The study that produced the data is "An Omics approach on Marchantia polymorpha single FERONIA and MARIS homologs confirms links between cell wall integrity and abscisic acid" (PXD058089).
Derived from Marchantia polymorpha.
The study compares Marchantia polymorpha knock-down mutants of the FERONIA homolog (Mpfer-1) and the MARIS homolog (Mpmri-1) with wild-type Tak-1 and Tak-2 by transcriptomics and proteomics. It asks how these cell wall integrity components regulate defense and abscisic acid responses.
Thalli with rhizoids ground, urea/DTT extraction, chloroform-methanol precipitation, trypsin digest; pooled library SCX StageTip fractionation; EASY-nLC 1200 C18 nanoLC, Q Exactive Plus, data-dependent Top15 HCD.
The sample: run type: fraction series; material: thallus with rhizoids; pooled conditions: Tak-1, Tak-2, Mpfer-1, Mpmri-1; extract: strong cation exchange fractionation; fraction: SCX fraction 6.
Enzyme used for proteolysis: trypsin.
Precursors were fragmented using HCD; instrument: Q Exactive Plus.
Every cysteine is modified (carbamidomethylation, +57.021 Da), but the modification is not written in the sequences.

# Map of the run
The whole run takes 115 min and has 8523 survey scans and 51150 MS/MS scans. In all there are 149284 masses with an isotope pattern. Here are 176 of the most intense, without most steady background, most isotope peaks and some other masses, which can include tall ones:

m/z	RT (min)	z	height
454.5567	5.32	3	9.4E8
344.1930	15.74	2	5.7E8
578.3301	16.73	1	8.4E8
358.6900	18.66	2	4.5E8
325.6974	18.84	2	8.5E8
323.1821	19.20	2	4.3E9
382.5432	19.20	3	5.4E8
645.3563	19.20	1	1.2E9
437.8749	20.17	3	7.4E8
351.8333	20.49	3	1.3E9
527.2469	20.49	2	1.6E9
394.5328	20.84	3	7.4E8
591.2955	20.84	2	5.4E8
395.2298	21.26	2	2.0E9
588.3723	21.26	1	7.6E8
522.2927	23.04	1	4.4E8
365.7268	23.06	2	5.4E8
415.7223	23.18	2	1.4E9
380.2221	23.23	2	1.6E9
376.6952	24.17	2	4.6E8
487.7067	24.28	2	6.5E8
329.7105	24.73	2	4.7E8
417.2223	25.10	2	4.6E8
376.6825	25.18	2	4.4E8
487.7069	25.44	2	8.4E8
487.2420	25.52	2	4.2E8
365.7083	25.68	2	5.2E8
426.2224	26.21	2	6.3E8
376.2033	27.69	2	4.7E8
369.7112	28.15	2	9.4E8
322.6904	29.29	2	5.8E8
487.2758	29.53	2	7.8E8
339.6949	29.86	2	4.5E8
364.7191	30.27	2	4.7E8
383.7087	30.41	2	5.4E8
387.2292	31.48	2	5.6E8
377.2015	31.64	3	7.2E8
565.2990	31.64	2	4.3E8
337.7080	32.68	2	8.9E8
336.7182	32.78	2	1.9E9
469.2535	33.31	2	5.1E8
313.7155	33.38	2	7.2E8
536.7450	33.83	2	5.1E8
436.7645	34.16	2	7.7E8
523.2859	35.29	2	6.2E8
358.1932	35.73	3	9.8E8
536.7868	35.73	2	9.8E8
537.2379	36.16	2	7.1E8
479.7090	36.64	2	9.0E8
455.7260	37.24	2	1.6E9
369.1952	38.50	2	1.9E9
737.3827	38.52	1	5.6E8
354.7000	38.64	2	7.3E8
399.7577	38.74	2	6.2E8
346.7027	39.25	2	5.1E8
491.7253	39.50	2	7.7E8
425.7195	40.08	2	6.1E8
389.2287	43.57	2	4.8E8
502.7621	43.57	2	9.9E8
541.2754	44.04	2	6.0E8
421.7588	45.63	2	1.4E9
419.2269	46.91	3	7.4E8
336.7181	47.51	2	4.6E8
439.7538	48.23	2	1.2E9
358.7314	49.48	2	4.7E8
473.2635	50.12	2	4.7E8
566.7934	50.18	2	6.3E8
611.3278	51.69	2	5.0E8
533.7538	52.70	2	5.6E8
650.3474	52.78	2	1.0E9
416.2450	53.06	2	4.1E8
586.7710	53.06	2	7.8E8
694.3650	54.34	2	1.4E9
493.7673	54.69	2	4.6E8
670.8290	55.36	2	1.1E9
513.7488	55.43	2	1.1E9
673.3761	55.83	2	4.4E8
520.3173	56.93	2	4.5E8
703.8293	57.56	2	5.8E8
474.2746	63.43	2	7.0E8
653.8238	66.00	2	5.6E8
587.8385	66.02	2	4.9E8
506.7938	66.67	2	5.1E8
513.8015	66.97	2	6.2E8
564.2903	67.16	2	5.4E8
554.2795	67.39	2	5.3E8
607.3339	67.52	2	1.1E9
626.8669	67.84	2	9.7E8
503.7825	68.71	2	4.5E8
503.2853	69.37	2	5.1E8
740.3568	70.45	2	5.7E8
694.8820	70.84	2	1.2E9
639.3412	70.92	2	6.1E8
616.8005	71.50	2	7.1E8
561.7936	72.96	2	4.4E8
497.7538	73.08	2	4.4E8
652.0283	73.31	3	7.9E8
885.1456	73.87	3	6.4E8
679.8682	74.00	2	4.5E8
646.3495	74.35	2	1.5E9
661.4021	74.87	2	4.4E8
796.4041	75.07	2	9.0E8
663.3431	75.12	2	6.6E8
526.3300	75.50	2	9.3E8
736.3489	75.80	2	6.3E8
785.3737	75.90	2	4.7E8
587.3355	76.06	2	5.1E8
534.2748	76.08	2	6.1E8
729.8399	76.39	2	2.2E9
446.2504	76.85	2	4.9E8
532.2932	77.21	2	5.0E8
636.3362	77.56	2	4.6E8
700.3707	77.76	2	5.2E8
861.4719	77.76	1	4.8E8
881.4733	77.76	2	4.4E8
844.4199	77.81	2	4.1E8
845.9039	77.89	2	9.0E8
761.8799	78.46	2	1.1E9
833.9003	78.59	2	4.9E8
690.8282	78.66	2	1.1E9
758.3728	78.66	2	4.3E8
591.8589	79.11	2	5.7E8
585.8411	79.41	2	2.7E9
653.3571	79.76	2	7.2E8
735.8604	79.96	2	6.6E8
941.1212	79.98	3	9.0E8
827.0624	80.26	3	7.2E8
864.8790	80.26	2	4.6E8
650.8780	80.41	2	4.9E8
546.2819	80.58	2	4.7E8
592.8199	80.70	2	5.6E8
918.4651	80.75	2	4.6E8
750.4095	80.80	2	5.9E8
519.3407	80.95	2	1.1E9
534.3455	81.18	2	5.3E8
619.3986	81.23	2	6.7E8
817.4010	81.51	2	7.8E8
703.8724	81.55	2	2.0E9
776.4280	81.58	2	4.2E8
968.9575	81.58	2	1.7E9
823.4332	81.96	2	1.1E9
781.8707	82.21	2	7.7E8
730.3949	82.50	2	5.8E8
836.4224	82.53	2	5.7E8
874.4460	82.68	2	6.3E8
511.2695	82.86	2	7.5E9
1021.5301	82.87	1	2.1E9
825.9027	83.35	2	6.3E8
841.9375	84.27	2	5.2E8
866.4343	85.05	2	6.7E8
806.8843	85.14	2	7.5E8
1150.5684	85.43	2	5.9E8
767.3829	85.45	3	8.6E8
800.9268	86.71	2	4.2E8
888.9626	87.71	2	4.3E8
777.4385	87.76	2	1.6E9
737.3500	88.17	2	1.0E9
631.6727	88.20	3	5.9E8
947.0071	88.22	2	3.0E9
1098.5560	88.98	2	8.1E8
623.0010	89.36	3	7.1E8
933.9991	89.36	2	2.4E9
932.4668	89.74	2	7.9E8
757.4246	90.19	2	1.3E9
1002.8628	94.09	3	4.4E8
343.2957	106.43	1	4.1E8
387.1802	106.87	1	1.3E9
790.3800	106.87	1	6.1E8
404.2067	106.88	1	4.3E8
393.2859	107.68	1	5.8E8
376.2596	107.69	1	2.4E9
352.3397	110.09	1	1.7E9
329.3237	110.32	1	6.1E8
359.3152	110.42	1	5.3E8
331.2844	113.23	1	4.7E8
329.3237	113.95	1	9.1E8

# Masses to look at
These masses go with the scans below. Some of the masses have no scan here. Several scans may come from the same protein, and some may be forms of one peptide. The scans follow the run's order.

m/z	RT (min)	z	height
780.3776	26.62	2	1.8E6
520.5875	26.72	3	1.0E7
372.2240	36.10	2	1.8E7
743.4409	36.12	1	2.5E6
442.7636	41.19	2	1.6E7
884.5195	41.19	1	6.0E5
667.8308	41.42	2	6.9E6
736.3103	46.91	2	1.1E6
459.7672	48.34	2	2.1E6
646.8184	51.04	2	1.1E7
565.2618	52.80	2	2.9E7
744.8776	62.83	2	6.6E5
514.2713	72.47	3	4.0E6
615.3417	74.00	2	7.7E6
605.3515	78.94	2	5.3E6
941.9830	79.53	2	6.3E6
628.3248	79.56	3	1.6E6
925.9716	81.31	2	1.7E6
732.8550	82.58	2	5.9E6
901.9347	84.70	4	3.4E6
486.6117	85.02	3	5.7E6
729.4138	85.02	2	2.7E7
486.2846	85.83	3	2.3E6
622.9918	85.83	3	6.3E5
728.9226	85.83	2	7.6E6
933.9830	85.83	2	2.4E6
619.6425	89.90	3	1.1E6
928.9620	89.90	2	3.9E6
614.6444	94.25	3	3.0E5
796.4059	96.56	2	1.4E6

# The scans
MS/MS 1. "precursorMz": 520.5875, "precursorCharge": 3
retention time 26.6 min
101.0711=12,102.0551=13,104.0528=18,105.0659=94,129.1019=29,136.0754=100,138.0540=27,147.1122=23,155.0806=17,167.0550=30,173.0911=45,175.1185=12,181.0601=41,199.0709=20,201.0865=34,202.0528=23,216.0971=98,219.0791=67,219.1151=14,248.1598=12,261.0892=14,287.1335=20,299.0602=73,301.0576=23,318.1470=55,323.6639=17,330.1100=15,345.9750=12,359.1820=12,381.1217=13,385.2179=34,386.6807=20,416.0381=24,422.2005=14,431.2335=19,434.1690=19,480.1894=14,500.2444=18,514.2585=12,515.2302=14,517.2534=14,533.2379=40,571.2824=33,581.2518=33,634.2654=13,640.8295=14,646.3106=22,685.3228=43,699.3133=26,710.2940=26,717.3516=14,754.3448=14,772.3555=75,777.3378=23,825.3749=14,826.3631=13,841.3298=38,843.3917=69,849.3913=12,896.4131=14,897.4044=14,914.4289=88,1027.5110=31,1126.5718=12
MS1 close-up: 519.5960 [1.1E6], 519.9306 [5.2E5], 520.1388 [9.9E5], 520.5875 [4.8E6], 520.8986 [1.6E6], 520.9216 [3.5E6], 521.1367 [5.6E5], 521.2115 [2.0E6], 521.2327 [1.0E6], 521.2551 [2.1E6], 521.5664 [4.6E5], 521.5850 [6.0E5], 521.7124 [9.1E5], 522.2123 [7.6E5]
Fragment matches: y1 147.1122; y2 248.1598; y3 385.2179; y4 500.2444; y5 571.2824; y6 685.3228; y7 772.3555; y7++ 386.6807; y8 843.3917; y8++ 422.2005; y9 914.4289; y10 1027.5110; y10++ 514.2585; y11 1126.5718; b2 216.0971; b3 287.1335; b4 434.1690; b5 533.2379; b7 717.3516; y1-H2O 129.1019; y7-H2O 754.3448; y8-H2O 825.3749; y8-NH3 826.3631; y9-H2O 896.4131; y9-NH3 897.4044; b2-NH3 199.0709; b5-H2O 515.2302; int(AM[+15.9949]) 219.0791; int(AM[+15.9949]V) 318.1470; int(AM[+15.9949]VL) 431.2335; Q immonium 101.0711; M immonium 104.0528
Likeliest peptide: SQAM[+15.9949]VLAASNADHTK
Estimated confidence: 99%
Lower-ranked matches: none

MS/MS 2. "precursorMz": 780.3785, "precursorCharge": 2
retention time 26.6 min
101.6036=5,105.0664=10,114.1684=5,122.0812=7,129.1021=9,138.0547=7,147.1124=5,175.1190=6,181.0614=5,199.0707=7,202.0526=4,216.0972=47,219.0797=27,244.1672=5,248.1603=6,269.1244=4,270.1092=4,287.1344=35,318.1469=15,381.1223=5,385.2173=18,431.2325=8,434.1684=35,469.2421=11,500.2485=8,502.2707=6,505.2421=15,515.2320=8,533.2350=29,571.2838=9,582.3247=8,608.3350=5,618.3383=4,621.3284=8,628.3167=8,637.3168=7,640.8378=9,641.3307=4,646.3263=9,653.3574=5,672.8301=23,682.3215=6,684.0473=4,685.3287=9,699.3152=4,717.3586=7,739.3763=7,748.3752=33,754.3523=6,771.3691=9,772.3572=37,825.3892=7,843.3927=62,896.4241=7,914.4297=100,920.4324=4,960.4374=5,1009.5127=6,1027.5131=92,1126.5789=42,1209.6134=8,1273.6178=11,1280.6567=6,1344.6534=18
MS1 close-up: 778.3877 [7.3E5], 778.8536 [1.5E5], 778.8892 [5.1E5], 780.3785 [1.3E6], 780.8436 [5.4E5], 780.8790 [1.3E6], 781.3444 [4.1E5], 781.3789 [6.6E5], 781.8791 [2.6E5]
Same neutral mass as scan 1, in a different charge state and at about the same time. The peaks in common include that scan's y4, y5, y6, y7, y8, y9, y10 and y11.
Fragment matches: y1 147.1124; y2 248.1603; y3 385.2173; y4 500.2485; y5 571.2838; y6 685.3287; y7 772.3572; y8 843.3927; y9 914.4297; y10 1027.5131; y11 1126.5789; y12 1273.6178; y12++ 637.3168; y13 1344.6534; y13++ 672.8301; b2 216.0972; b3 287.1344; b4 434.1684; b5 533.2350; b6 646.3263; b7 717.3586; y1-H2O 129.1021; y7-H2O 754.3523; y8-H2O 825.3892; y9-H2O 896.4241; y10-H2O 1009.5127; y12-CH4SO 1209.6134; y13-CH4SO 1280.6567; b2-NH3 199.0707; b3-H2O 269.1244; b3-NH3 270.1092; b5-CH4SO 469.2421; b5-H2O 515.2320; b6-CH4SO 582.3247; b6-H2O 628.3167; b7-CH4SO 653.3574; a5 505.2421; prec-CH4SO++ 748.3752; prec-H2O++ 771.3691; int(AM[+15.9949]) 219.0797; int(AM[+15.9949]V) 318.1469; int(AM[+15.9949]VL) 431.2325
Likeliest peptide: SQAM[+15.9949]VLAASNADHTK
Estimated confidence: 99%
Lower-ranked matches: none

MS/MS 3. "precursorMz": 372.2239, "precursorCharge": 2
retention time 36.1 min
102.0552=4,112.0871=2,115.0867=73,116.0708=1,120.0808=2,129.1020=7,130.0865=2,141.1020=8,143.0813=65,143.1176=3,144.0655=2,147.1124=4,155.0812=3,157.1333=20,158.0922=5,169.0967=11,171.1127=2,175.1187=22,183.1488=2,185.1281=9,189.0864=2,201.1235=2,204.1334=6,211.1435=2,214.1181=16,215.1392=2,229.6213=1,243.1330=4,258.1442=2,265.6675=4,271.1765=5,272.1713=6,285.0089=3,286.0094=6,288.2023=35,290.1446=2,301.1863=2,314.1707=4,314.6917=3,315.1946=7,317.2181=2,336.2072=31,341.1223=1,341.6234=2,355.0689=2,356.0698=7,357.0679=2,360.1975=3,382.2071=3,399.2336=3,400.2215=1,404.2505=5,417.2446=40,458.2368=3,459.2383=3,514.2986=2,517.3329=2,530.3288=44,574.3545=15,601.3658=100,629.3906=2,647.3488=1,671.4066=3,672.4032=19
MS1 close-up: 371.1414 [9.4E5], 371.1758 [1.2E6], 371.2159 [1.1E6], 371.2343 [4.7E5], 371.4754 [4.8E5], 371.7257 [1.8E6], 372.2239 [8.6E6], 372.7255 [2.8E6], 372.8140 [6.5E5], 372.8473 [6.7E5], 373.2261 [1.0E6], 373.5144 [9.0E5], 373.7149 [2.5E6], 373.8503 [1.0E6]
Fragment matches: y1 175.1187; y2 288.2023; y3 417.2446; y4 530.3288; y4++ 265.6675; y5 601.3658; y5++ 301.1863; y6 672.4032; b2 143.0813; b3 214.1181; y1-NH3 158.0922; y2-NH3 271.1765; y3-H2O 399.2336; y3-NH3 400.2215; a2 115.0867; int(AL-CO) 157.1333; int(AL) 185.1281; int(LE-CO) 215.1392; int(LE) 243.1330; int(ALE) 314.1707; E immonium 102.0552; R-NH3 immonium 112.0871
Likeliest peptide: AAALELR
Estimated confidence: 99%
Lower-ranked matches: none

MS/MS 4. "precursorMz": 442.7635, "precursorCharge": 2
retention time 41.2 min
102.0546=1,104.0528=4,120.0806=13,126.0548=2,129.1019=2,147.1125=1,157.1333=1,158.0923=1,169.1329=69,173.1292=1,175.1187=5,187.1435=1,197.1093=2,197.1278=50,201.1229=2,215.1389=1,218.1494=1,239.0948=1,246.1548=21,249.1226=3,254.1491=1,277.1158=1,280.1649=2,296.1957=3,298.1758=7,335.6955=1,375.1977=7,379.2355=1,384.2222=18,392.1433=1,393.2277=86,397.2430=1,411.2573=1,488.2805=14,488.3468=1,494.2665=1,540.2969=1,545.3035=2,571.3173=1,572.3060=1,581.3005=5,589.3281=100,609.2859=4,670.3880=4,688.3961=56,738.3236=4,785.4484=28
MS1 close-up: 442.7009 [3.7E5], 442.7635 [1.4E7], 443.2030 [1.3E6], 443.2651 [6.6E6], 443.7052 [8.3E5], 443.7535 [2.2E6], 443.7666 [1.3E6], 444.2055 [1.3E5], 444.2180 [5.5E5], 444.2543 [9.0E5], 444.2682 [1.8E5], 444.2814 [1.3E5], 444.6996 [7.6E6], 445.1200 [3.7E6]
Fragment matches: y1 175.1187; y2 246.1548; y3 375.1977; y4 488.2805; y5 589.3281; y6 688.3961; y7 785.4484; y7++ 393.2277; b2 197.1278; b3 296.1957; b4 397.2430; y1-NH3 158.0923; y5-H2O 571.3173; y5-NH3 572.3060; y6-H2O 670.3880; y6-H2O++ 335.6955; y7-H2O++ 384.2222; b4-H2O 379.2355; a2 169.1329; int(VT-CO) 173.1292; int(TL-CO) 187.1435; int(VT) 201.1229; int(TL) 215.1389; int(PVT-H2O) 280.1649; int(PVT) 298.1758; int(PVTL) 411.2573; int(PVTLE) 540.2969; E immonium 102.0546
Likeliest peptide: VPVTLEAR
Estimated confidence: 99%
Lower-ranked matches: none

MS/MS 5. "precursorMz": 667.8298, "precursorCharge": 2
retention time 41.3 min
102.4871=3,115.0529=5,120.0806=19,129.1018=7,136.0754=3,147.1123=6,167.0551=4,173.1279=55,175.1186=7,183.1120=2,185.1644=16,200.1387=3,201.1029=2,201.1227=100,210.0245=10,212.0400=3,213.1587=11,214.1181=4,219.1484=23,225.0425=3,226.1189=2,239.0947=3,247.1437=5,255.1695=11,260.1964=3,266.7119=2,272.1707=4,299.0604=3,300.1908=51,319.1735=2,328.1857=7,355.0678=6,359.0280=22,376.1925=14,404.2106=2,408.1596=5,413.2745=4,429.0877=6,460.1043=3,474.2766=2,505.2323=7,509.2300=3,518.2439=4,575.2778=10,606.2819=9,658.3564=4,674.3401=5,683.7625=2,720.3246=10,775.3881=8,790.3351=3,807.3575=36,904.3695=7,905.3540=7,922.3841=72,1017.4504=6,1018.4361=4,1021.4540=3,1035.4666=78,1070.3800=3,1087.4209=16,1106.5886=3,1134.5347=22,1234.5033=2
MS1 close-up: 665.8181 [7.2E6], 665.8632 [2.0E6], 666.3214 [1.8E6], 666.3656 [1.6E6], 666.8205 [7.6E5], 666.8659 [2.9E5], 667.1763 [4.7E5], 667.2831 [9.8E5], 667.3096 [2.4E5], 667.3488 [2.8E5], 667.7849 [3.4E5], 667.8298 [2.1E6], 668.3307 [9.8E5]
Fragment matches: y1 175.1186; y3 319.1735; y4 376.1925; y5 505.2323; y6 606.2819; y7 720.3246; y8 807.3575; y9 922.3841; y10 1035.4666; y11 1134.5347; b2 201.1227; b3 300.1908; b4 413.2745; y8-NH3 790.3351; y9-H2O 904.3695; y9-NH3 905.3540; y10-H2O 1017.4504; y10-NH3 1018.4361; y10-H2O++ 509.2300; b2-H2O 183.1120; a2 173.1279; int(LV-CO) 185.1644; int(LV) 213.1587; int(VLD) 328.1857
Likeliest peptide: SLVLDSNTEGGSR
Estimated confidence: 99%
Lower-ranked matches: none

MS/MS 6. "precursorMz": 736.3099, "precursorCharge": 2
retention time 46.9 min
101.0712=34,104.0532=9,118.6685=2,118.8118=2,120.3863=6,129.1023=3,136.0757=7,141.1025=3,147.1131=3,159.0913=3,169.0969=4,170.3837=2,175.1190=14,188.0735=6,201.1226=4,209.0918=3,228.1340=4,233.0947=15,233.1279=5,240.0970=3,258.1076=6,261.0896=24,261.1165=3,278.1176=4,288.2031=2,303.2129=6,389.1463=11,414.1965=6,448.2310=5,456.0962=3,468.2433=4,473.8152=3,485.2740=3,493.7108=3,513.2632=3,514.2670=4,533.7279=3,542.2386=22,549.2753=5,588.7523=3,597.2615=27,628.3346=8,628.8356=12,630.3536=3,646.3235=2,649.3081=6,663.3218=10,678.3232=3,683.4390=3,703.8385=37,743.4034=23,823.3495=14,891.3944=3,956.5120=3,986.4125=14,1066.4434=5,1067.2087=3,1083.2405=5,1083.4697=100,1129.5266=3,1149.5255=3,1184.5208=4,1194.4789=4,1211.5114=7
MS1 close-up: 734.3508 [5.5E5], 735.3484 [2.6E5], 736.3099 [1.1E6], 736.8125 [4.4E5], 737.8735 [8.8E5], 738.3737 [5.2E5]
Fragment matches: y1 175.1190; y2 288.2031; y3 448.2310; y4 549.2753; y5 663.3218; y6 823.3495; y7 986.4125; y7++ 493.7108; y8 1083.4697; y8++ 542.2386; y9 1211.5114; b2 261.0896; b3 389.1463; y8-NH3 1066.4434; y8-NH3++ 533.7279; y9-H2O++ 597.2615; a2 233.0947; int(EQ-H2O) 240.0970; int(EQ) 258.1076; Q immonium 101.0712; M immonium 104.0532; Y immonium 136.0757
Likeliest peptide: MEQPYCNTCLR
Estimated confidence: 99%
Lower-ranked matches: none

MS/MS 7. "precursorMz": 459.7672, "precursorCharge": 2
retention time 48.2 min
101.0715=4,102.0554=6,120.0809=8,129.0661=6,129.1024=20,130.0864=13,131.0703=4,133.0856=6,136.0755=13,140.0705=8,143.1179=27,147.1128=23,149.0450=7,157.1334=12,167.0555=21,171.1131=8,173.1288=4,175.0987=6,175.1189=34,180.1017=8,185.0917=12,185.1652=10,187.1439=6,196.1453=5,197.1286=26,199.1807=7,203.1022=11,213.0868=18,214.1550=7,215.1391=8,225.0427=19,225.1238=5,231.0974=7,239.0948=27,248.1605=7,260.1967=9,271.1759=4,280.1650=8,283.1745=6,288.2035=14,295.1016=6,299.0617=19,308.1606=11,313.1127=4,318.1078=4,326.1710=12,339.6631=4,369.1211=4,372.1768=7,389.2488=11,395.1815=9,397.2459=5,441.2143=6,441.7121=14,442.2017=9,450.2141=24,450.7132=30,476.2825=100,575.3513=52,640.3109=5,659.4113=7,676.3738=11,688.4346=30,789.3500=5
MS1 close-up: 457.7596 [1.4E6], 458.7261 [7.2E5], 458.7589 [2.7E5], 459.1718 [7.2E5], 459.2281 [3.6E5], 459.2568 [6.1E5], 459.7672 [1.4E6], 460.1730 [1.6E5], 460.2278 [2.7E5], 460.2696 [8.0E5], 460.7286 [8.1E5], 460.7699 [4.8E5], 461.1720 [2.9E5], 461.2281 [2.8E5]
Fragment matches: y1 175.1189; y2 288.2035; y3 389.2488; y4 476.2825; y5 575.3513; y6 688.4346; b2 231.0974; y2-NH3 271.1759; b2-H2O 213.0868; b3-H2O 326.1710; a1 102.0554; a2 203.1022
Likeliest peptide: ETLVSTLR
Estimated confidence: 99%
Lower-ranked matches: none

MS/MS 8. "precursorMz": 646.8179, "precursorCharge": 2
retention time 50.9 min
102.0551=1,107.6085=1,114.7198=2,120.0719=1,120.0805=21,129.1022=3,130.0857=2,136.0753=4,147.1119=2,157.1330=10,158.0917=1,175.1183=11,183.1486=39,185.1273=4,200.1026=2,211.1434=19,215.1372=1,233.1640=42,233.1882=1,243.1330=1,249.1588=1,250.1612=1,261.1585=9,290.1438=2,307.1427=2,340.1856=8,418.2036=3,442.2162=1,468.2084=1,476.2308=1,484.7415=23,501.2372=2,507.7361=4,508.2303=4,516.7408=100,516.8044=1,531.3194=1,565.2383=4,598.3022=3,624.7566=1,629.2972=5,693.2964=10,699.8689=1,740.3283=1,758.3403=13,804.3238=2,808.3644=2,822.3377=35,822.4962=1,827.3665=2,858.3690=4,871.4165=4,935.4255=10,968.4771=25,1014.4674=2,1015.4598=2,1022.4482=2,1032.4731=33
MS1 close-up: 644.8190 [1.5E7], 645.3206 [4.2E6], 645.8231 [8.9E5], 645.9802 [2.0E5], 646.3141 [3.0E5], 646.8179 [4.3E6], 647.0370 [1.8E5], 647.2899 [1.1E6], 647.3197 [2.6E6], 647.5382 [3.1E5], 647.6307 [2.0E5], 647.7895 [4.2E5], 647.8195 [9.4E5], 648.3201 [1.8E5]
Fragment matches: y1 175.1183; y2 290.1438; y3 418.2036; y4 565.2383; y5 693.2964; y6 822.3377; y7 935.4255; y8 1032.4731; y8++ 516.7408; b2 261.1585; y1-NH3 158.0917; y4-CH4SO 501.2372; y5-CH4SO 629.2972; y6-CH4SO 758.3403; y6-H2O 804.3238; y8-CH4SO 968.4771; y8-H2O 1014.4674; y8-CH4SO++ 484.7415; y8-H2O++ 507.7361; y8-NH3++ 508.2303; a2 233.1640; int(IP-CO) 183.1486; int(IP) 211.1434; int(IE-CO) 215.1372; int(IE) 243.1330; int(PIE) 340.1856; E immonium 102.0551; F immonium 120.0805
Likeliest peptide: FIPIEQM[+15.9949]QDR
Estimated confidence: 99%
Lower-ranked matches: none

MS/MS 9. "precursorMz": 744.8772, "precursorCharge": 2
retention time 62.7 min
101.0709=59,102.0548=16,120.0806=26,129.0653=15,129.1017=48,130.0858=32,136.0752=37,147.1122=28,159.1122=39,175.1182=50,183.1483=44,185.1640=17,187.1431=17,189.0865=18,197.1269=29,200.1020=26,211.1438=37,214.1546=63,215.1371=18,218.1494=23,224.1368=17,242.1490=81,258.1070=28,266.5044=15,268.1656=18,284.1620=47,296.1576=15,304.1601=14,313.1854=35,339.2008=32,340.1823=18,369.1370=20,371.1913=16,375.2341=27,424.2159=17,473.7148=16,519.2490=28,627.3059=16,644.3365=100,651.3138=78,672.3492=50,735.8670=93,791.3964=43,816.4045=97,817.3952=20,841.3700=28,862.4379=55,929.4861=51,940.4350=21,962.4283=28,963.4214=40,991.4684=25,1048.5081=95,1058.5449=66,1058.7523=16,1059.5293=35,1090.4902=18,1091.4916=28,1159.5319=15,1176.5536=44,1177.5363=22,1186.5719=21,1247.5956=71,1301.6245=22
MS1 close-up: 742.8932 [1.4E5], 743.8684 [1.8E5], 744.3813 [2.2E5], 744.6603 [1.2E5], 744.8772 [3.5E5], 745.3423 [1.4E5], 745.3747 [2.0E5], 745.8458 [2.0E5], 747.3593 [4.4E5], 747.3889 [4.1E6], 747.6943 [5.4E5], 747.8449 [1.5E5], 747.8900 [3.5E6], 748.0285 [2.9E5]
Fragment matches: y1 175.1182; y3 375.2341; y6 644.3365; y7 791.3964; y8 862.4379; y9 991.4684; y10 1048.5081; y11 1176.5536; y12 1247.5956; b2 242.1490; b3 313.1854; b6 627.3059; y11-NH3 1159.5319; b2-H2O 224.1368; b3-NH3 296.1576; b4-NH3 424.2159; a1 101.0709; a2 214.1546; prec-H2O++ 735.8670; int(AQ) 200.1020; int(GEA) 258.1070; E immonium 102.0548; F immonium 120.0806
Likeliest peptide: QLAQGEAFPGDSIR
Estimated confidence: 99%
Lower-ranked matches: none

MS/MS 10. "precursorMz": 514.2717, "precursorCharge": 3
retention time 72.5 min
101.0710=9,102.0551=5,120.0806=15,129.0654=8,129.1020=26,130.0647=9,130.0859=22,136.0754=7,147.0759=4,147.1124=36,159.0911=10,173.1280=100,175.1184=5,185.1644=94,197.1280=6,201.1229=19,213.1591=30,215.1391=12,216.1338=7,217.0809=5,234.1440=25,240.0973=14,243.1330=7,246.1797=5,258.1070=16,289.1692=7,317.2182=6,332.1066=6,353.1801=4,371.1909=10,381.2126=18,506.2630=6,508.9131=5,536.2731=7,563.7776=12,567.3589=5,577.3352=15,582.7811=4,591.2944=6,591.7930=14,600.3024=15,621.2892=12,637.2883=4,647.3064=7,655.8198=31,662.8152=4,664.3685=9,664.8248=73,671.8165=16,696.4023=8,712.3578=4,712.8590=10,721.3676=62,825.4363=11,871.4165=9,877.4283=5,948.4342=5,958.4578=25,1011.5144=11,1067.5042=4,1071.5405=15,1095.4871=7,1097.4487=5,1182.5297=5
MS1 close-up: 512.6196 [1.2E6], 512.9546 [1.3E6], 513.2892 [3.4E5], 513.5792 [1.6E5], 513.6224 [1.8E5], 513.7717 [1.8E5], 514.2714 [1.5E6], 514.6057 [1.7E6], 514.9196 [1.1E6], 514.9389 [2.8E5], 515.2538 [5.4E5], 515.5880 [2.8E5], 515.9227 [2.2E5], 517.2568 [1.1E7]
Fragment matches: -
Likeliest peptide: no peptide assigned

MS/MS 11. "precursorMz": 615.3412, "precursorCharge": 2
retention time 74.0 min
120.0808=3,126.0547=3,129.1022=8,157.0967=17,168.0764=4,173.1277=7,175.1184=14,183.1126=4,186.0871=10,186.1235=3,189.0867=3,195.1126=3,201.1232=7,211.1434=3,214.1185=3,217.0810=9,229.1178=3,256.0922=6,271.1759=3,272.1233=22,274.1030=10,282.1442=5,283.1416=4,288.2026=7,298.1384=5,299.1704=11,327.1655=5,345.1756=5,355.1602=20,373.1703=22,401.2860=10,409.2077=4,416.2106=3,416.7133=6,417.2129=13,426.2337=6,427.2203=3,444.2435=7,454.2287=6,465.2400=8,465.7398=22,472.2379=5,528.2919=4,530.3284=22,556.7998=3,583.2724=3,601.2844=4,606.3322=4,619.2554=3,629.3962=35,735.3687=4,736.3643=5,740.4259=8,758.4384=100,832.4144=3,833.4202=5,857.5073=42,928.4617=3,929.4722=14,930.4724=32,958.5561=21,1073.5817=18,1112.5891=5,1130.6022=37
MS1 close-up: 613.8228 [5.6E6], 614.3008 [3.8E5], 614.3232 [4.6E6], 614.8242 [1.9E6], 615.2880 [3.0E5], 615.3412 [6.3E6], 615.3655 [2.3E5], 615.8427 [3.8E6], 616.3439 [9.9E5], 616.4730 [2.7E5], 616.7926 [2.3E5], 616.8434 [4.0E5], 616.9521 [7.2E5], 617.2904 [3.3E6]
Fragment matches: y1 175.1184; y2 288.2026; y3 401.2860; y4 530.3284; y5 629.3962; y6 758.4384; y7 857.5073; y8 958.5561; y9 1073.5817; y10 1130.6022; b2 157.0967; b3 272.1233; b4 373.1703; b5 472.2379; b6 601.2844; y2-NH3 271.1759; y6-H2O 740.4259; y9-H2O++ 528.2919; y10-H2O 1112.5891; y10-H2O++ 556.7998; b4-H2O 355.1602; b5-H2O 454.2287; b6-H2O 583.2724; a2 129.1022; a4 345.1756; a5 444.2435; prec-H2O++ 606.3322; int(TV-CO) 173.1277; int(TV-H2O) 183.1126; int(DT-CO) 189.0867; int(TV) 201.1232; int(DT) 217.0810; int(VE) 229.1178; int(GDT-H2O) 256.0922; int(GDT) 274.1030
Likeliest peptide: VGDTVEVEILR
Estimated confidence: 99%
Lower-ranked matches: none

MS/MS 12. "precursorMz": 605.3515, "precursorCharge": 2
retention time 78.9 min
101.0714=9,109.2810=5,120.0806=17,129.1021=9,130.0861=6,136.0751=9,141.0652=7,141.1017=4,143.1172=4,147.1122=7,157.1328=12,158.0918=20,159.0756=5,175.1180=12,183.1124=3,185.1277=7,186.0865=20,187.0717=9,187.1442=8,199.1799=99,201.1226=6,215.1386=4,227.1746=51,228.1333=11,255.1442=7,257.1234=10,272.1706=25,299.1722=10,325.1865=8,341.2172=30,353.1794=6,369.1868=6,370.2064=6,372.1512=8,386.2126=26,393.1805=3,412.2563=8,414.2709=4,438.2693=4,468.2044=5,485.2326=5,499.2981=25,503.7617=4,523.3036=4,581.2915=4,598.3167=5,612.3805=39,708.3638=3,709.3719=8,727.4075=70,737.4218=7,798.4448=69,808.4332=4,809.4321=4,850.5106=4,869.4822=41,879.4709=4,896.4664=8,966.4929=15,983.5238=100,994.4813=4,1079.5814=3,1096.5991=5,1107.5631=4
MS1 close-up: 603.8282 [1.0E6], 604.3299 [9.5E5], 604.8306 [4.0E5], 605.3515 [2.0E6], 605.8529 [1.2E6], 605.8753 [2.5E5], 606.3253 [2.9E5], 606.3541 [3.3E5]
Fragment matches: y1 175.1180; y2 272.1706; y3 386.2126; y4 499.2981; y5 612.3805; y6 727.4075; y7 798.4448; y8 869.4822; y9 983.5238; y10 1096.5991; b2 227.1746; b3 341.2172; b4 412.2563; b6 598.3167; y1-NH3 158.0918; y2-NH3 255.1442; y3-NH3 369.1868; y9-NH3 966.4929; y10-NH3 1079.5814; b6-NH3 581.2915; a2 199.1799; int(AD-CO) 159.0756; int(NA) 186.0865; int(AD) 187.0717; int(LN) 228.1333; int(NAA) 257.1234; int(LNA) 299.1722; int(INP) 325.1865; int(LNAA) 370.2064; int(NAAD) 372.1512; int(LINP) 438.2693
Likeliest peptide: LLNAADLINPR
Estimated confidence: 99%
Lower-ranked matches: none

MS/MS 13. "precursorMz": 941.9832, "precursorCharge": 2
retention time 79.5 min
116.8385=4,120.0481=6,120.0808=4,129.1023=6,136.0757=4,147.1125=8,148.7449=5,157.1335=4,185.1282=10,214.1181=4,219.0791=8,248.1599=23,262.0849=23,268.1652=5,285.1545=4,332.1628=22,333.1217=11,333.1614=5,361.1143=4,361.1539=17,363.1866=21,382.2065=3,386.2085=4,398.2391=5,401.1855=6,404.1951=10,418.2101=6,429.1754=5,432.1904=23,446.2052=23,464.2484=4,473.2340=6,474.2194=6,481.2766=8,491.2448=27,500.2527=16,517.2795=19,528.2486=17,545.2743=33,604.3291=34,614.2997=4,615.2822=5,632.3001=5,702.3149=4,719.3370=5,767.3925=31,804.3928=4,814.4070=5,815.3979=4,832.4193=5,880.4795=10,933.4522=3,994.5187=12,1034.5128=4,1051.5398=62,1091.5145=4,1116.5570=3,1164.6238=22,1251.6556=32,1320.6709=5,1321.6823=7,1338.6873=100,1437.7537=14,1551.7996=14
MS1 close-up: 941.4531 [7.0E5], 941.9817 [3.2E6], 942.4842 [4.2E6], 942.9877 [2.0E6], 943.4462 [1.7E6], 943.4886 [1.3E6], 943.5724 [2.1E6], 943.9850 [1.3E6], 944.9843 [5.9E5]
Fragment matches: y1 147.1125; y2 248.1599; y3 363.1866; y4 491.2448; y5 604.3291; y6 767.3925; y7 880.4795; y8 994.5187; y9 1051.5398; y10 1164.6238; y11 1251.6556; y12 1338.6873; y13 1437.7537; y14 1551.7996; b2 185.1282; b3 332.1628; b4 446.2052; b5 545.2743; b6 632.3001; b7 719.3370; b8 832.4193; y1-H2O 129.1023; y4-H2O 473.2340; y4-NH3 474.2194; y9-NH3 1034.5128; y12-H2O 1320.6709; b3-CH4SO 268.1652; b4-CH4SO 382.2065; b4-NH3 429.1754; b5-CH4SO 481.2766; b5-NH3 528.2486; b6-H2O 614.2997; b6-NH3 615.2822; b7-NH3 702.3149; b8-H2O 814.4070; b8-NH3 815.3979; a2 157.1335; a4 418.2101; a5 517.2795; int(NV) 214.1181; int(AM[+15.9949]) 219.0791; int(M[+15.9949]N) 262.0849; int(LGN) 285.1545; int(AM[+15.9949]N) 333.1217; int(M[+15.9949]NV) 361.1539; int(LGNL) 398.2391; int(AM[+15.9949]NV) 432.1904; Y immonium 136.0757; y12-H2O isotope 1321.6823
Likeliest peptide: IAM[+15.9949]NVSSLGNLYLQDTK
Estimated confidence: 99%
Lower-ranked matches: none

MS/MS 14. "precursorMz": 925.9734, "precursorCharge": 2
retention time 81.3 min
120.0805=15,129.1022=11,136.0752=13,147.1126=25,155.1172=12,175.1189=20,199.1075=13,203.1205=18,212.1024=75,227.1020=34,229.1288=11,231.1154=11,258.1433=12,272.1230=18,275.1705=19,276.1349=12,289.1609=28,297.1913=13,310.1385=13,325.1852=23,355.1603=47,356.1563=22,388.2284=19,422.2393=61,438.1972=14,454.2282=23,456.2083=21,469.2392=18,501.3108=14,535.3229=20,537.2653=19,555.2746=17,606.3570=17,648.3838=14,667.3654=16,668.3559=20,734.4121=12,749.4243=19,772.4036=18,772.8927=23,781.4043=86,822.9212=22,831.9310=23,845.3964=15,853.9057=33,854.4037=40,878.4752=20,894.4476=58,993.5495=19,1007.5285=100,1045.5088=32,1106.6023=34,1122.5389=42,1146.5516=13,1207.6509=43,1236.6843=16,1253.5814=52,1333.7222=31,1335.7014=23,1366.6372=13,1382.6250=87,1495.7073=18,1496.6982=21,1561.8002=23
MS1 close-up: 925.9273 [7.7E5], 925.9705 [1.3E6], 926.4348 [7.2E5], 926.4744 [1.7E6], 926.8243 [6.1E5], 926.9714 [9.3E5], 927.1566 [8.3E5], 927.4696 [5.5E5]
Fragment matches: y1 147.1126; y2 275.1705; y3 422.2393; y4 535.3229; y5 606.3570; y6 734.4121; y7 894.4476; y8 1007.5285; y9 1106.6023; y10 1207.6509; y11 1335.7014; y11++ 668.3559; y13 1561.8002; y13++ 781.4043; y14++ 831.9310; y1-H2O 129.1022; y2-NH3 258.1433; y13-H2O++ 772.4036; y13-NH3++ 772.8927; y14-H2O++ 822.9212; b3-H2O 272.1230; int(PEQ) 355.1603; int(TPEQ) 456.2083; int(PEQTV) 555.2746; F immonium 120.0805
Likeliest peptide: TSTPEQTVICQAIFQK
Estimated confidence: 99%
Lower-ranked matches: none
Further peaks fit a co-eluting peptide: GSPNIEMDEETFLVNR/2 at m/z 925.93, with y1 175.1189; y2 289.1609; b4 356.1563; y3 388.2284; b5 469.2392; y4 501.3108; y5 648.3838; y6 749.4243; y7 878.4752; y9 1122.5389; y10 1253.5814; y11 1382.6250; y12 1495.7073

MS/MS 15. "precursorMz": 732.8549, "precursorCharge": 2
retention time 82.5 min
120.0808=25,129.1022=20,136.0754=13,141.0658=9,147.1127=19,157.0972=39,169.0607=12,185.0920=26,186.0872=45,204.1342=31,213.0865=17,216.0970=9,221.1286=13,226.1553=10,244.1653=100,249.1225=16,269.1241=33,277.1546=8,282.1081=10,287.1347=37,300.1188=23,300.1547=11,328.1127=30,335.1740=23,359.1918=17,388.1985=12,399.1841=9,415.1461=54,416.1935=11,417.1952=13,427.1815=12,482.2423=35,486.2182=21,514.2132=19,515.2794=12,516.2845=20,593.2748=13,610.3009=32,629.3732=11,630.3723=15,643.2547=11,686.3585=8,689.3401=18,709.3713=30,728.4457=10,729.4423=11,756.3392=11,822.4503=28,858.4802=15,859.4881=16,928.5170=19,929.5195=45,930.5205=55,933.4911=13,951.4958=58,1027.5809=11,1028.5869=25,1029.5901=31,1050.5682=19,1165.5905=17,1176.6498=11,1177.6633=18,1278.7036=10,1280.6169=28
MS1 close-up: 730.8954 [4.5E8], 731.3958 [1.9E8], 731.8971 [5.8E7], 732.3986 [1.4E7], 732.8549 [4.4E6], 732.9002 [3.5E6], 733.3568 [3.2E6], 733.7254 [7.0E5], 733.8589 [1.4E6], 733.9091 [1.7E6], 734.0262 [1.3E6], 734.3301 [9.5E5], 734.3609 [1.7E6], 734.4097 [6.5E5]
Fragment matches: y1 147.1127; y2 204.1342; y3 335.1740; y4 482.2423; y5 610.3009; y6 709.3713; y7 822.4503; y8 951.4958; y9 1050.5682; y10 1165.5905; y11 1280.6169; y12++ 689.3401; b2 185.0920; b3 300.1188; b4 415.1461; b5 514.2132; b6 643.2547; b7 756.3392; y1-H2O 129.1022; y5-NH3 593.2748; y8-H2O 933.4911; b3-H2O 282.1081; a2 157.0972; a5 486.2182; int(PD) 213.0865; int(PDD) 328.1127; int(PDDV) 427.1815; F immonium 120.0808
Likeliest peptide: SPDDVELVQFMGK
Estimated confidence: 99%
Lower-ranked matches: none

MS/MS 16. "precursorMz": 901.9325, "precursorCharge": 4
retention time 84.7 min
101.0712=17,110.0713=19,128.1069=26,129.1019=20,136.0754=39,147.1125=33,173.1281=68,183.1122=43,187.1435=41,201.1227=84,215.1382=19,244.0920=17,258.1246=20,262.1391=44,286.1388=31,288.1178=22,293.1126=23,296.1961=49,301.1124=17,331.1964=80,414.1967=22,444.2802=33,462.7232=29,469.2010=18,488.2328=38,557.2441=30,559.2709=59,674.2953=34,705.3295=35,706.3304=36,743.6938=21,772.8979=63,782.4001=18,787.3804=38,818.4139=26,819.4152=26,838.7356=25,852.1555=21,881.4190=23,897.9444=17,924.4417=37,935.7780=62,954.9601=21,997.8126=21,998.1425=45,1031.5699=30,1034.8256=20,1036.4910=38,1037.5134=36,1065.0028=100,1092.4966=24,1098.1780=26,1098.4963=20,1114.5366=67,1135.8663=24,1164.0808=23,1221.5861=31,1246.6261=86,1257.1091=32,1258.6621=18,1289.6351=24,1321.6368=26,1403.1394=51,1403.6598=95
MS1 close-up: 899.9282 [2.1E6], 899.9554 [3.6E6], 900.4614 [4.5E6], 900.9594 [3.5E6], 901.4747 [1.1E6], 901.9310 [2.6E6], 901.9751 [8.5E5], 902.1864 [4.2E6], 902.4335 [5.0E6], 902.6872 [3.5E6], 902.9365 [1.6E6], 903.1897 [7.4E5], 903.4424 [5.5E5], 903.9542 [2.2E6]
Fragment matches: y1 147.1125; y2 262.1391; y4 488.2328; y5 559.2709; y6 674.2953; y7 787.3804; y8 924.4417; y8++ 462.7232; y9 1037.5134; y17++ 954.9601; y18++ 1036.4910; y19++ 1065.0028; y20++ 1114.5366; y21++ 1164.0808; y22++ 1221.5861; y23++ 1257.1091; y24++ 1321.6368; y24+++ 881.4190; y25+++ 935.7780; y27+++ 997.8126; b2 201.1227; b20++ 1092.4966; y1-H2O 129.1019; b2-H2O 183.1122; b3-H2O 296.1961; b8-H2O 782.4001; a2 173.1281; int(TL-CO) 187.1435; int(TL) 215.1382; int(DQ) 244.0920; int(LGD) 286.1388; int(YE) 293.1126; int(GDQ) 301.1124; int(LGDQ) 414.1967; Q immonium 101.0712; H immonium 110.0713; Y immonium 136.0754; y27+++ isotope 998.1425
Likeliest peptide: VTLGDQSVYEADVVGYDEDKDVAVLHIDAPEDK
Estimated confidence: 99%
Lower-ranked matches: none

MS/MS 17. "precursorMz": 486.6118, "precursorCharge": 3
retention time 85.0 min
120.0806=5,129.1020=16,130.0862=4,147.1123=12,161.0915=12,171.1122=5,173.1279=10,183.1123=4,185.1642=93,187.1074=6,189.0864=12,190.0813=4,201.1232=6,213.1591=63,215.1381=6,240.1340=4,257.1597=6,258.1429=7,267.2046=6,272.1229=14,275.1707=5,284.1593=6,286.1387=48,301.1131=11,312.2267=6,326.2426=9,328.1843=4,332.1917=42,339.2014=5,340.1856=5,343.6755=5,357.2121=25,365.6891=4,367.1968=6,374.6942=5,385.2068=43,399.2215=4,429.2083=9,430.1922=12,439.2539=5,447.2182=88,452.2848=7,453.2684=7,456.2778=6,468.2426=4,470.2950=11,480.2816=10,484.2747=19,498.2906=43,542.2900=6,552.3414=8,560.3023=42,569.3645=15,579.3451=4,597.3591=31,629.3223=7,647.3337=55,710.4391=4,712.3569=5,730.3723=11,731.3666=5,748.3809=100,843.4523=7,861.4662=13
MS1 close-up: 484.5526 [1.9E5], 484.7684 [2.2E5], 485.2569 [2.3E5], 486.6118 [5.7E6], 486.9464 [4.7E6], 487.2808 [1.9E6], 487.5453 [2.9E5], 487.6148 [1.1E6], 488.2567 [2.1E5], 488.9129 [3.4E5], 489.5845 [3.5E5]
Fragment matches: y1 147.1123; y2 275.1707; y3 332.1917; y4 447.2182; y5 560.3023; y6 647.3337; y7 748.3809; y7++ 374.6942; y8 861.4662; b2 213.1591; b3 326.2426; b5 498.2906; b6 597.3591; b7 710.4391; y1-H2O 129.1020; y1-NH3 130.0862; y2-H2O 257.1597; y2-NH3 258.1429; y4-H2O 429.2083; y4-NH3 430.1922; y6-H2O 629.3223; y7-H2O 730.3723; y7-H2O++ 365.6891; y8-H2O 843.4523; b5-H2O 480.2816; b6-H2O 579.3451; a2 185.1642; a5 470.2950; a6 569.3645; int(TS-CO) 161.0915; int(LG) 171.1122; int(SL-CO) 173.1279; int(SL-H2O) 183.1123; int(TS) 189.0864; int(SL) 201.1232; int(IT) 215.1381; int(GDV) 272.1229; int(LGD) 286.1387; int(N[+0.9840]GQ) 301.1131; int(DVI) 328.1843; int(VLGD) 385.2068
Likeliest peptide: LVLGDVITSLN[+0.9840]GQK
Estimated confidence: 99%
Lower-ranked matches: none

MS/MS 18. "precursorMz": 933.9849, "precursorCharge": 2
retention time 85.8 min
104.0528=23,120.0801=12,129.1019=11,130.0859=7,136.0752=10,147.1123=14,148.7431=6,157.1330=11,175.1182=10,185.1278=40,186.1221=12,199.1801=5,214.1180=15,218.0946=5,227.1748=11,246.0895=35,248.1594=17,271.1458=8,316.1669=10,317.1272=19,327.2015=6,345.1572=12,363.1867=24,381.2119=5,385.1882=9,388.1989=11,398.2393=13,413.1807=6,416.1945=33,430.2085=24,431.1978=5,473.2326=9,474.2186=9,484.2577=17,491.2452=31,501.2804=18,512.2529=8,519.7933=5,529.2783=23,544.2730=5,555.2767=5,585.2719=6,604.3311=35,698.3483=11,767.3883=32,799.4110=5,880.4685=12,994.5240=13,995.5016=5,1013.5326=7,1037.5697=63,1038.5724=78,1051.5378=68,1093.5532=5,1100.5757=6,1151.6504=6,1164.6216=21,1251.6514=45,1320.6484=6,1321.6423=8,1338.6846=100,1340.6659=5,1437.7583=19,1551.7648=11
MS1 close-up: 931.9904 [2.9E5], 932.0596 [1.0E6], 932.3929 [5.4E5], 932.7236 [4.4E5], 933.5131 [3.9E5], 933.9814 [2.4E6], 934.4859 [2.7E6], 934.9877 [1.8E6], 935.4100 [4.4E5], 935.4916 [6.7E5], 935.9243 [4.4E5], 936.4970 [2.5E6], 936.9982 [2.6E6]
Compared with scan 13, the neutral mass is about 16.00 Da lighter. The peaks in common include scan 13's y6, y7, y8, y9, y10, y11, y12 and y13. Shifted by that mass: scan 13's b3 to 316.1669, b4 to 430.2085, b5 to 529.2783.
Fragment matches: y1 147.1123; y2 248.1594; y3 363.1867; y4 491.2452; y5 604.3311; y6 767.3883; y7 880.4685; y8 994.5240; y9 1051.5378; y10 1164.6216; y11 1251.6514; y12 1338.6846; y13 1437.7583; b2 185.1278; b3 316.1669; b4 430.2085; b5 529.2783; b11 1100.5757; y1-H2O 129.1019; y1-NH3 130.0859; y4-H2O 473.2326; y4-NH3 474.2186; y12-NH3 1321.6423; b4-NH3 413.1807; b5-NH3 512.2529; a2 157.1330; a5 501.2804; int(NV-CO) 186.1221; int(NV) 214.1180; int(MN-CO) 218.0946; int(MN) 246.0895; int(AMN) 317.1272; int(MNV) 345.1572; int(LGNL) 398.2393; int(AMNV) 416.1945; M immonium 104.0528; Y immonium 136.0752
Likeliest peptide: IAMNVSSLGNLYLQDTK
Estimated confidence: 99%
Lower-ranked matches: none

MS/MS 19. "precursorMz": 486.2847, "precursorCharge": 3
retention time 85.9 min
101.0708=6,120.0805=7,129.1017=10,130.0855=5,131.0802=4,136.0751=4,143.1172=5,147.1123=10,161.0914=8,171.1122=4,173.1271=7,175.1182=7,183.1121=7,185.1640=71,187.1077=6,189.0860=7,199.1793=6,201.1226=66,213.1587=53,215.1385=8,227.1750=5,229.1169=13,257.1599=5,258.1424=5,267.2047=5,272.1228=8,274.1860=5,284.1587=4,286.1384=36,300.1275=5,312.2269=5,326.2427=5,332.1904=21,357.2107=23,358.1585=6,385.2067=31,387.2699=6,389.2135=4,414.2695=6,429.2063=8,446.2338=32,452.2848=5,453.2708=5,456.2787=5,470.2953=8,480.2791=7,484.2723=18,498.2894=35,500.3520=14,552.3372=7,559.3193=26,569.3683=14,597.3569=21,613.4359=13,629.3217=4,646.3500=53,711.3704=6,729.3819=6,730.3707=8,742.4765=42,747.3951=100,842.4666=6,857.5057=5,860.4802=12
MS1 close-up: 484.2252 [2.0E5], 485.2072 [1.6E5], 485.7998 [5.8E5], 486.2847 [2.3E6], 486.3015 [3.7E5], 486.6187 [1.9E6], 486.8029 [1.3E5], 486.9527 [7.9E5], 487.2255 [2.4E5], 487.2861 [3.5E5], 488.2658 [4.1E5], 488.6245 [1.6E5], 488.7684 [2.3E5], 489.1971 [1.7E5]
Relative to scan 17, the neutral mass is about 0.98 Da lighter. The peaks in common include that scan's b2, b3, b5, b6, y1 and y3. Moved by the same mass: scan 17's y4 to 446.2338, y5 to 559.3193, y6 to 646.3500, y7 to 747.3951, y8 to 860.4802.
Fragment matches: y1 147.1123; y3 332.1904; y4 446.2338; y5 559.3193; y6 646.3500; y7 747.3951; y8 860.4802; y9++ 480.2791; b2 213.1587; b3 326.2427; b5 498.2894; b6 597.3569; y1-H2O 129.1017; y1-NH3 130.0855; y2-H2O 257.1599; y2-NH3 258.1424; y4-NH3 429.2063; y6-NH3 629.3217; y7-H2O 729.3819; y7-NH3 730.3707; y8-H2O 842.4666; a2 185.1640; a5 470.2953; int(LG-CO) 143.1172; int(TS-CO) 161.0914; int(LG) 171.1122; int(SL-CO) 173.1271; int(SL-H2O) 183.1121; int(TS) 189.0860; int(SL) 201.1226; int(IT) 215.1385; int(GDV) 272.1228; int(LGD) 286.1384; int(NGQ) 300.1275; int(VLGD) 385.2067; Q immonium 101.0708
Likeliest peptide: LVLGDVITSLNGQK
Estimated confidence: 99%
Lower-ranked matches: none
Further peaks fit a co-eluting peptide: DIELLLVR/2 at m/z 485.80, with y1 175.1182; b2 229.1169; y2 274.1860; b3 358.1585; y3 387.2699; y4 500.3520; y5 613.4359; y6 742.4765

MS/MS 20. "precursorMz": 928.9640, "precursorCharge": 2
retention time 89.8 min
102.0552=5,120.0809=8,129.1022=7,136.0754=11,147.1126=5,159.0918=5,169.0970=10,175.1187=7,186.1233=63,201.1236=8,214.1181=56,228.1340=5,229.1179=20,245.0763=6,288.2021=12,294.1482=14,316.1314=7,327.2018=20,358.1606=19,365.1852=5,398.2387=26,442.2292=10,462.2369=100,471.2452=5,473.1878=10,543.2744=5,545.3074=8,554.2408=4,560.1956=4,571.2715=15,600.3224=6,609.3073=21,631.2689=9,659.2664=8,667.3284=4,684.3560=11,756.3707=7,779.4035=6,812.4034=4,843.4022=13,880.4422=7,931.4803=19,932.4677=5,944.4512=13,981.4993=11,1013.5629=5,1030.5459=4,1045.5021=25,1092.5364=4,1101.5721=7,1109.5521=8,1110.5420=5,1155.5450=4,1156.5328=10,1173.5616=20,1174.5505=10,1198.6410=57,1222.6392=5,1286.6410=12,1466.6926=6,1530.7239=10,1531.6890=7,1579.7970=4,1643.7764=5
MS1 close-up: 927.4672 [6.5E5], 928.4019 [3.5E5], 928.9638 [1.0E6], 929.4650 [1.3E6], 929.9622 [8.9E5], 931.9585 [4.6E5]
Fragment matches: y1 147.1126; y2 294.1482; y3 365.1852; y4 462.2369; y5 609.3073; y6 756.3707; y7 843.4022; y8 944.4512; y9 1045.5021; y10 1173.5616; y11 1286.6410; y13 1530.7239; b2 214.1181; b3 327.2018; b4 442.2292; b5 571.2715; b6 684.3560; y1-H2O 129.1022; y4-CH4SO 398.2387; y5-CH4SO 545.3074; y7-CH4SO 779.4035; y9-CH4SO 981.4993; y10-H2O 1155.5450; y10-NH3 1156.5328; y11-CH4SO 1222.6392; y14-CH4SO 1579.7970; b5-NH3 554.2408; b6-NH3 667.3284; a2 186.1233; a5 543.2744; int(PA) 169.0970; int(LD-CO) 201.1236; int(LD) 229.1179; int(DE) 245.0763; int(PAM[+15.9949]) 316.1314; int(LDE) 358.1606; int(LDEL) 471.2452; E immonium 102.0552; F immonium 120.0809
Likeliest peptide: NVLDELQTTSFFPAM[+15.9949]K
Estimated confidence: 90%
Lower-ranked matches: none

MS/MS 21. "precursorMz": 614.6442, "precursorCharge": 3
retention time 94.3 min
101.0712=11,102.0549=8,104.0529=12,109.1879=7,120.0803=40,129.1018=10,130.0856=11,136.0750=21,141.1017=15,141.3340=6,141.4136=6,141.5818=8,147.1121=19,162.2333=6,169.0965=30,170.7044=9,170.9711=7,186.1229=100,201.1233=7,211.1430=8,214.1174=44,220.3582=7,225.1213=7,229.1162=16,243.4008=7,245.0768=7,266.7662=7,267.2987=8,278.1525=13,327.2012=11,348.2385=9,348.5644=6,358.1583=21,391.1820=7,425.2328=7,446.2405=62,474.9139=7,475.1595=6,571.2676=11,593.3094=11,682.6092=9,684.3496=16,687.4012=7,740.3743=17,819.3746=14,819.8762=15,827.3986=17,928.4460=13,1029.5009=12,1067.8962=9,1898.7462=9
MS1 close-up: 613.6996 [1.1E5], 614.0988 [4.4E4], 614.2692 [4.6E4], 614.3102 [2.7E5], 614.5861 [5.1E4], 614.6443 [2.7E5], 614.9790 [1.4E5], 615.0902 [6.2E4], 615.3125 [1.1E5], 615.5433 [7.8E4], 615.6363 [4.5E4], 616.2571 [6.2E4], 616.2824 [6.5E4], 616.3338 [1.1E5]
Fragment matches: y1 147.1121; y2 278.1525; y4 446.2405; y5 593.3094; y6 740.3743; y7 827.3986; y8 928.4460; y9 1029.5009; b2 214.1174; b3 327.2012; b5 571.2676; b6 684.3496; y1-H2O 129.1018; y1-NH3 130.0856; a2 186.1229; int(PA-CO) 141.1017; int(PA) 169.0965; int(LD-CO) 201.1233; int(LD) 229.1162; int(DE) 245.0768; int(LDE) 358.1583; Q immonium 101.0712; E immonium 102.0549; M immonium 104.0529; F immonium 120.0803
Likeliest peptide: NVLDELQTTSFFPAMK at M+1
Estimated confidence: 99%
Lower-ranked matches: none

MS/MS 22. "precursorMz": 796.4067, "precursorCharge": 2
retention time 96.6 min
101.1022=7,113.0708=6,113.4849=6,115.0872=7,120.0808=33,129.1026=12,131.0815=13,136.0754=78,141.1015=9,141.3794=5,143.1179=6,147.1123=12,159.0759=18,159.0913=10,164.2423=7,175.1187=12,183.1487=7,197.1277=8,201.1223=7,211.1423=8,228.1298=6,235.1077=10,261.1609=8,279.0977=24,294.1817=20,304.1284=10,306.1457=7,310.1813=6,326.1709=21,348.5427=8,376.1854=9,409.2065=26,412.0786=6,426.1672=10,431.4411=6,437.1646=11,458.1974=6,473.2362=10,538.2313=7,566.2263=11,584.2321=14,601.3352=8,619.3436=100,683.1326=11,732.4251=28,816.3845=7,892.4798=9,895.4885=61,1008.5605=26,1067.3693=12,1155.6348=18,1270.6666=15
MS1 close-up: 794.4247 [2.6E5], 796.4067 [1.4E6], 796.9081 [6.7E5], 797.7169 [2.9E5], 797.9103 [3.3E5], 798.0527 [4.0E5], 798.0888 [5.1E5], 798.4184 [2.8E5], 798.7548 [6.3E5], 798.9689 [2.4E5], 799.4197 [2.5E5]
Fragment matches: y1 147.1123; y2 294.1817; y3 409.2065; y5 619.3436; y6 732.4251; y7 895.4885; y9 1155.6348; y10 1270.6666; b2 159.0759; b4 437.1646; b5 584.2321; y1-H2O 129.1026; y5-H2O 601.3352; b3-H2O 304.1284; b5-H2O 566.2263; a2 131.0815; int(LP-CO) 183.1487; int(LP) 211.1423; int(FI) 261.1609; int(YD) 279.0977; int(PID) 326.1709; int(DFI) 376.1854; int(YDF) 426.1672; int(PIDF) 473.2362; F immonium 120.0808; Y immonium 136.0754
Likeliest peptide: GTYDFIYLPIDFK
Estimated confidence: 99%
Lower-ranked matches: none

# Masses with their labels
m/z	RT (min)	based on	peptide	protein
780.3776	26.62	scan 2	SQAM[+15.9949]VLAASNADHTK	methionine--tRNA ligase (A0AAF6BU74)
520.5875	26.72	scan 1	SQAM[+15.9949]VLAASNADHTK	methionine--tRNA ligase (A0AAF6BU74)
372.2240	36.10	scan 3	AAALELR	Uncharacterized protein (A0AAF6B4F7)
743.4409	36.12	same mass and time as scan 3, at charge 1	AAALELR	Uncharacterized protein (A0AAF6B4F7)
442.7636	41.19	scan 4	VPVTLEAR	PDZ domain-containing protein (A0A176WLN3)
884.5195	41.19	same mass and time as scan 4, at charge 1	VPVTLEAR	PDZ domain-containing protein (A0A176WLN3)
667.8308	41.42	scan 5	SLVLDSNTEGGSR	methionine--tRNA ligase (A0AAF6BU74)
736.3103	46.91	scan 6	MEQPYCNTCLR	methionine--tRNA ligase (A0AAF6BU74)
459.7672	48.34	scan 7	ETLVSTLR	Ribosome assembly factor mrt4 (A0A176VNW3)
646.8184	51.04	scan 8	FIPIEQM[+15.9949]QDR	methionine--tRNA ligase (A0AAF6BU74)
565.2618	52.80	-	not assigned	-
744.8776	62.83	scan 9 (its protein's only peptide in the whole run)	QLAQGEAFPGDSIR	N-acetyltransferase domain-containing protein (A0A176VJK2) (rests on one peptide)
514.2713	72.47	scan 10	not assigned	-
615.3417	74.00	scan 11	VGDTVEVEILR	PDZ domain-containing protein (A0A176WLN3)
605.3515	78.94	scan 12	LLNAADLINPR	methionine--tRNA ligase (A0AAF6BU74)
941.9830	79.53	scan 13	IAM[+15.9949]NVSSLGNLYLQDTK	methionine--tRNA ligase (A0AAF6BU74)
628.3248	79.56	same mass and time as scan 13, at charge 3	IAM[+15.9949]NVSSLGNLYLQDTK	methionine--tRNA ligase (A0AAF6BU74)
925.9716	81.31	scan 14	TSTPEQTVICQAIFQK	methionine--tRNA ligase (A0AAF6BU74)
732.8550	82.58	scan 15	SPDDVELVQFMGK	methionine--tRNA ligase (A0AAF6BU74)
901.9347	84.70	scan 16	VTLGDQSVYEADVVGYDEDKDVAVLHIDAPEDK	PDZ domain-containing protein (A0A176WLN3)
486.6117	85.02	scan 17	LVLGDVITSLN[+0.9840]GQK	PDZ domain-containing protein (A0A176WLN3)
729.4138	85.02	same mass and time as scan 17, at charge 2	LVLGDVITSLN[+0.9840]GQK	PDZ domain-containing protein (A0A176WLN3)
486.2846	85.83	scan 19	LVLGDVITSLNGQK	PDZ domain-containing protein (A0A176WLN3)
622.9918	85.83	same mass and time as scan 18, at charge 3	IAMNVSSLGNLYLQDTK	methionine--tRNA ligase (A0AAF6BU74)
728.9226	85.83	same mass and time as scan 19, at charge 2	LVLGDVITSLNGQK	PDZ domain-containing protein (A0A176WLN3)
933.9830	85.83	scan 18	IAMNVSSLGNLYLQDTK	methionine--tRNA ligase (A0AAF6BU74)
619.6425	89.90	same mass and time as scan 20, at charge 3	NVLDELQTTSFFPAM[+15.9949]K	Uncharacterized protein (A0AAF6B4F7)
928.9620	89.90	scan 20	NVLDELQTTSFFPAM[+15.9949]K	Uncharacterized protein (A0AAF6B4F7)
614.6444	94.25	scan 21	NVLDELQTTSFFPAMK at M+1	Uncharacterized protein (A0AAF6B4F7)
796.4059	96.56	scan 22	GTYDFIYLPIDFK	RRM domain-containing protein (A0A2R6X7Q3)

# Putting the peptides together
- Scans 1, 2, 5, 6, 8, 12, 13, 14, 15 and 18: 8 peptides of methionine--tRNA ligase (Mp_6g20530, A0AAF6BU74). These scans cover residues 10-22, 135-150, 162-172, 204-214, 322-334, 494-510, 708-717 and 735-749 of its 825 residues.
- Scans 3, 20 and 21: 2 peptides of Uncharacterized protein (Mp_3g24700, A0AAF6B4F7). These scans cover residues 177-183 and 208-223 of its 286 residues.
- Scans 4, 11, 16, 17 and 19: 4 peptides of PDZ domain-containing protein (AXG93_4280s1190, A0A176WLN3). These scans cover residues 324-356, 523-536, 552-562 and 569-576 of its 577 residues.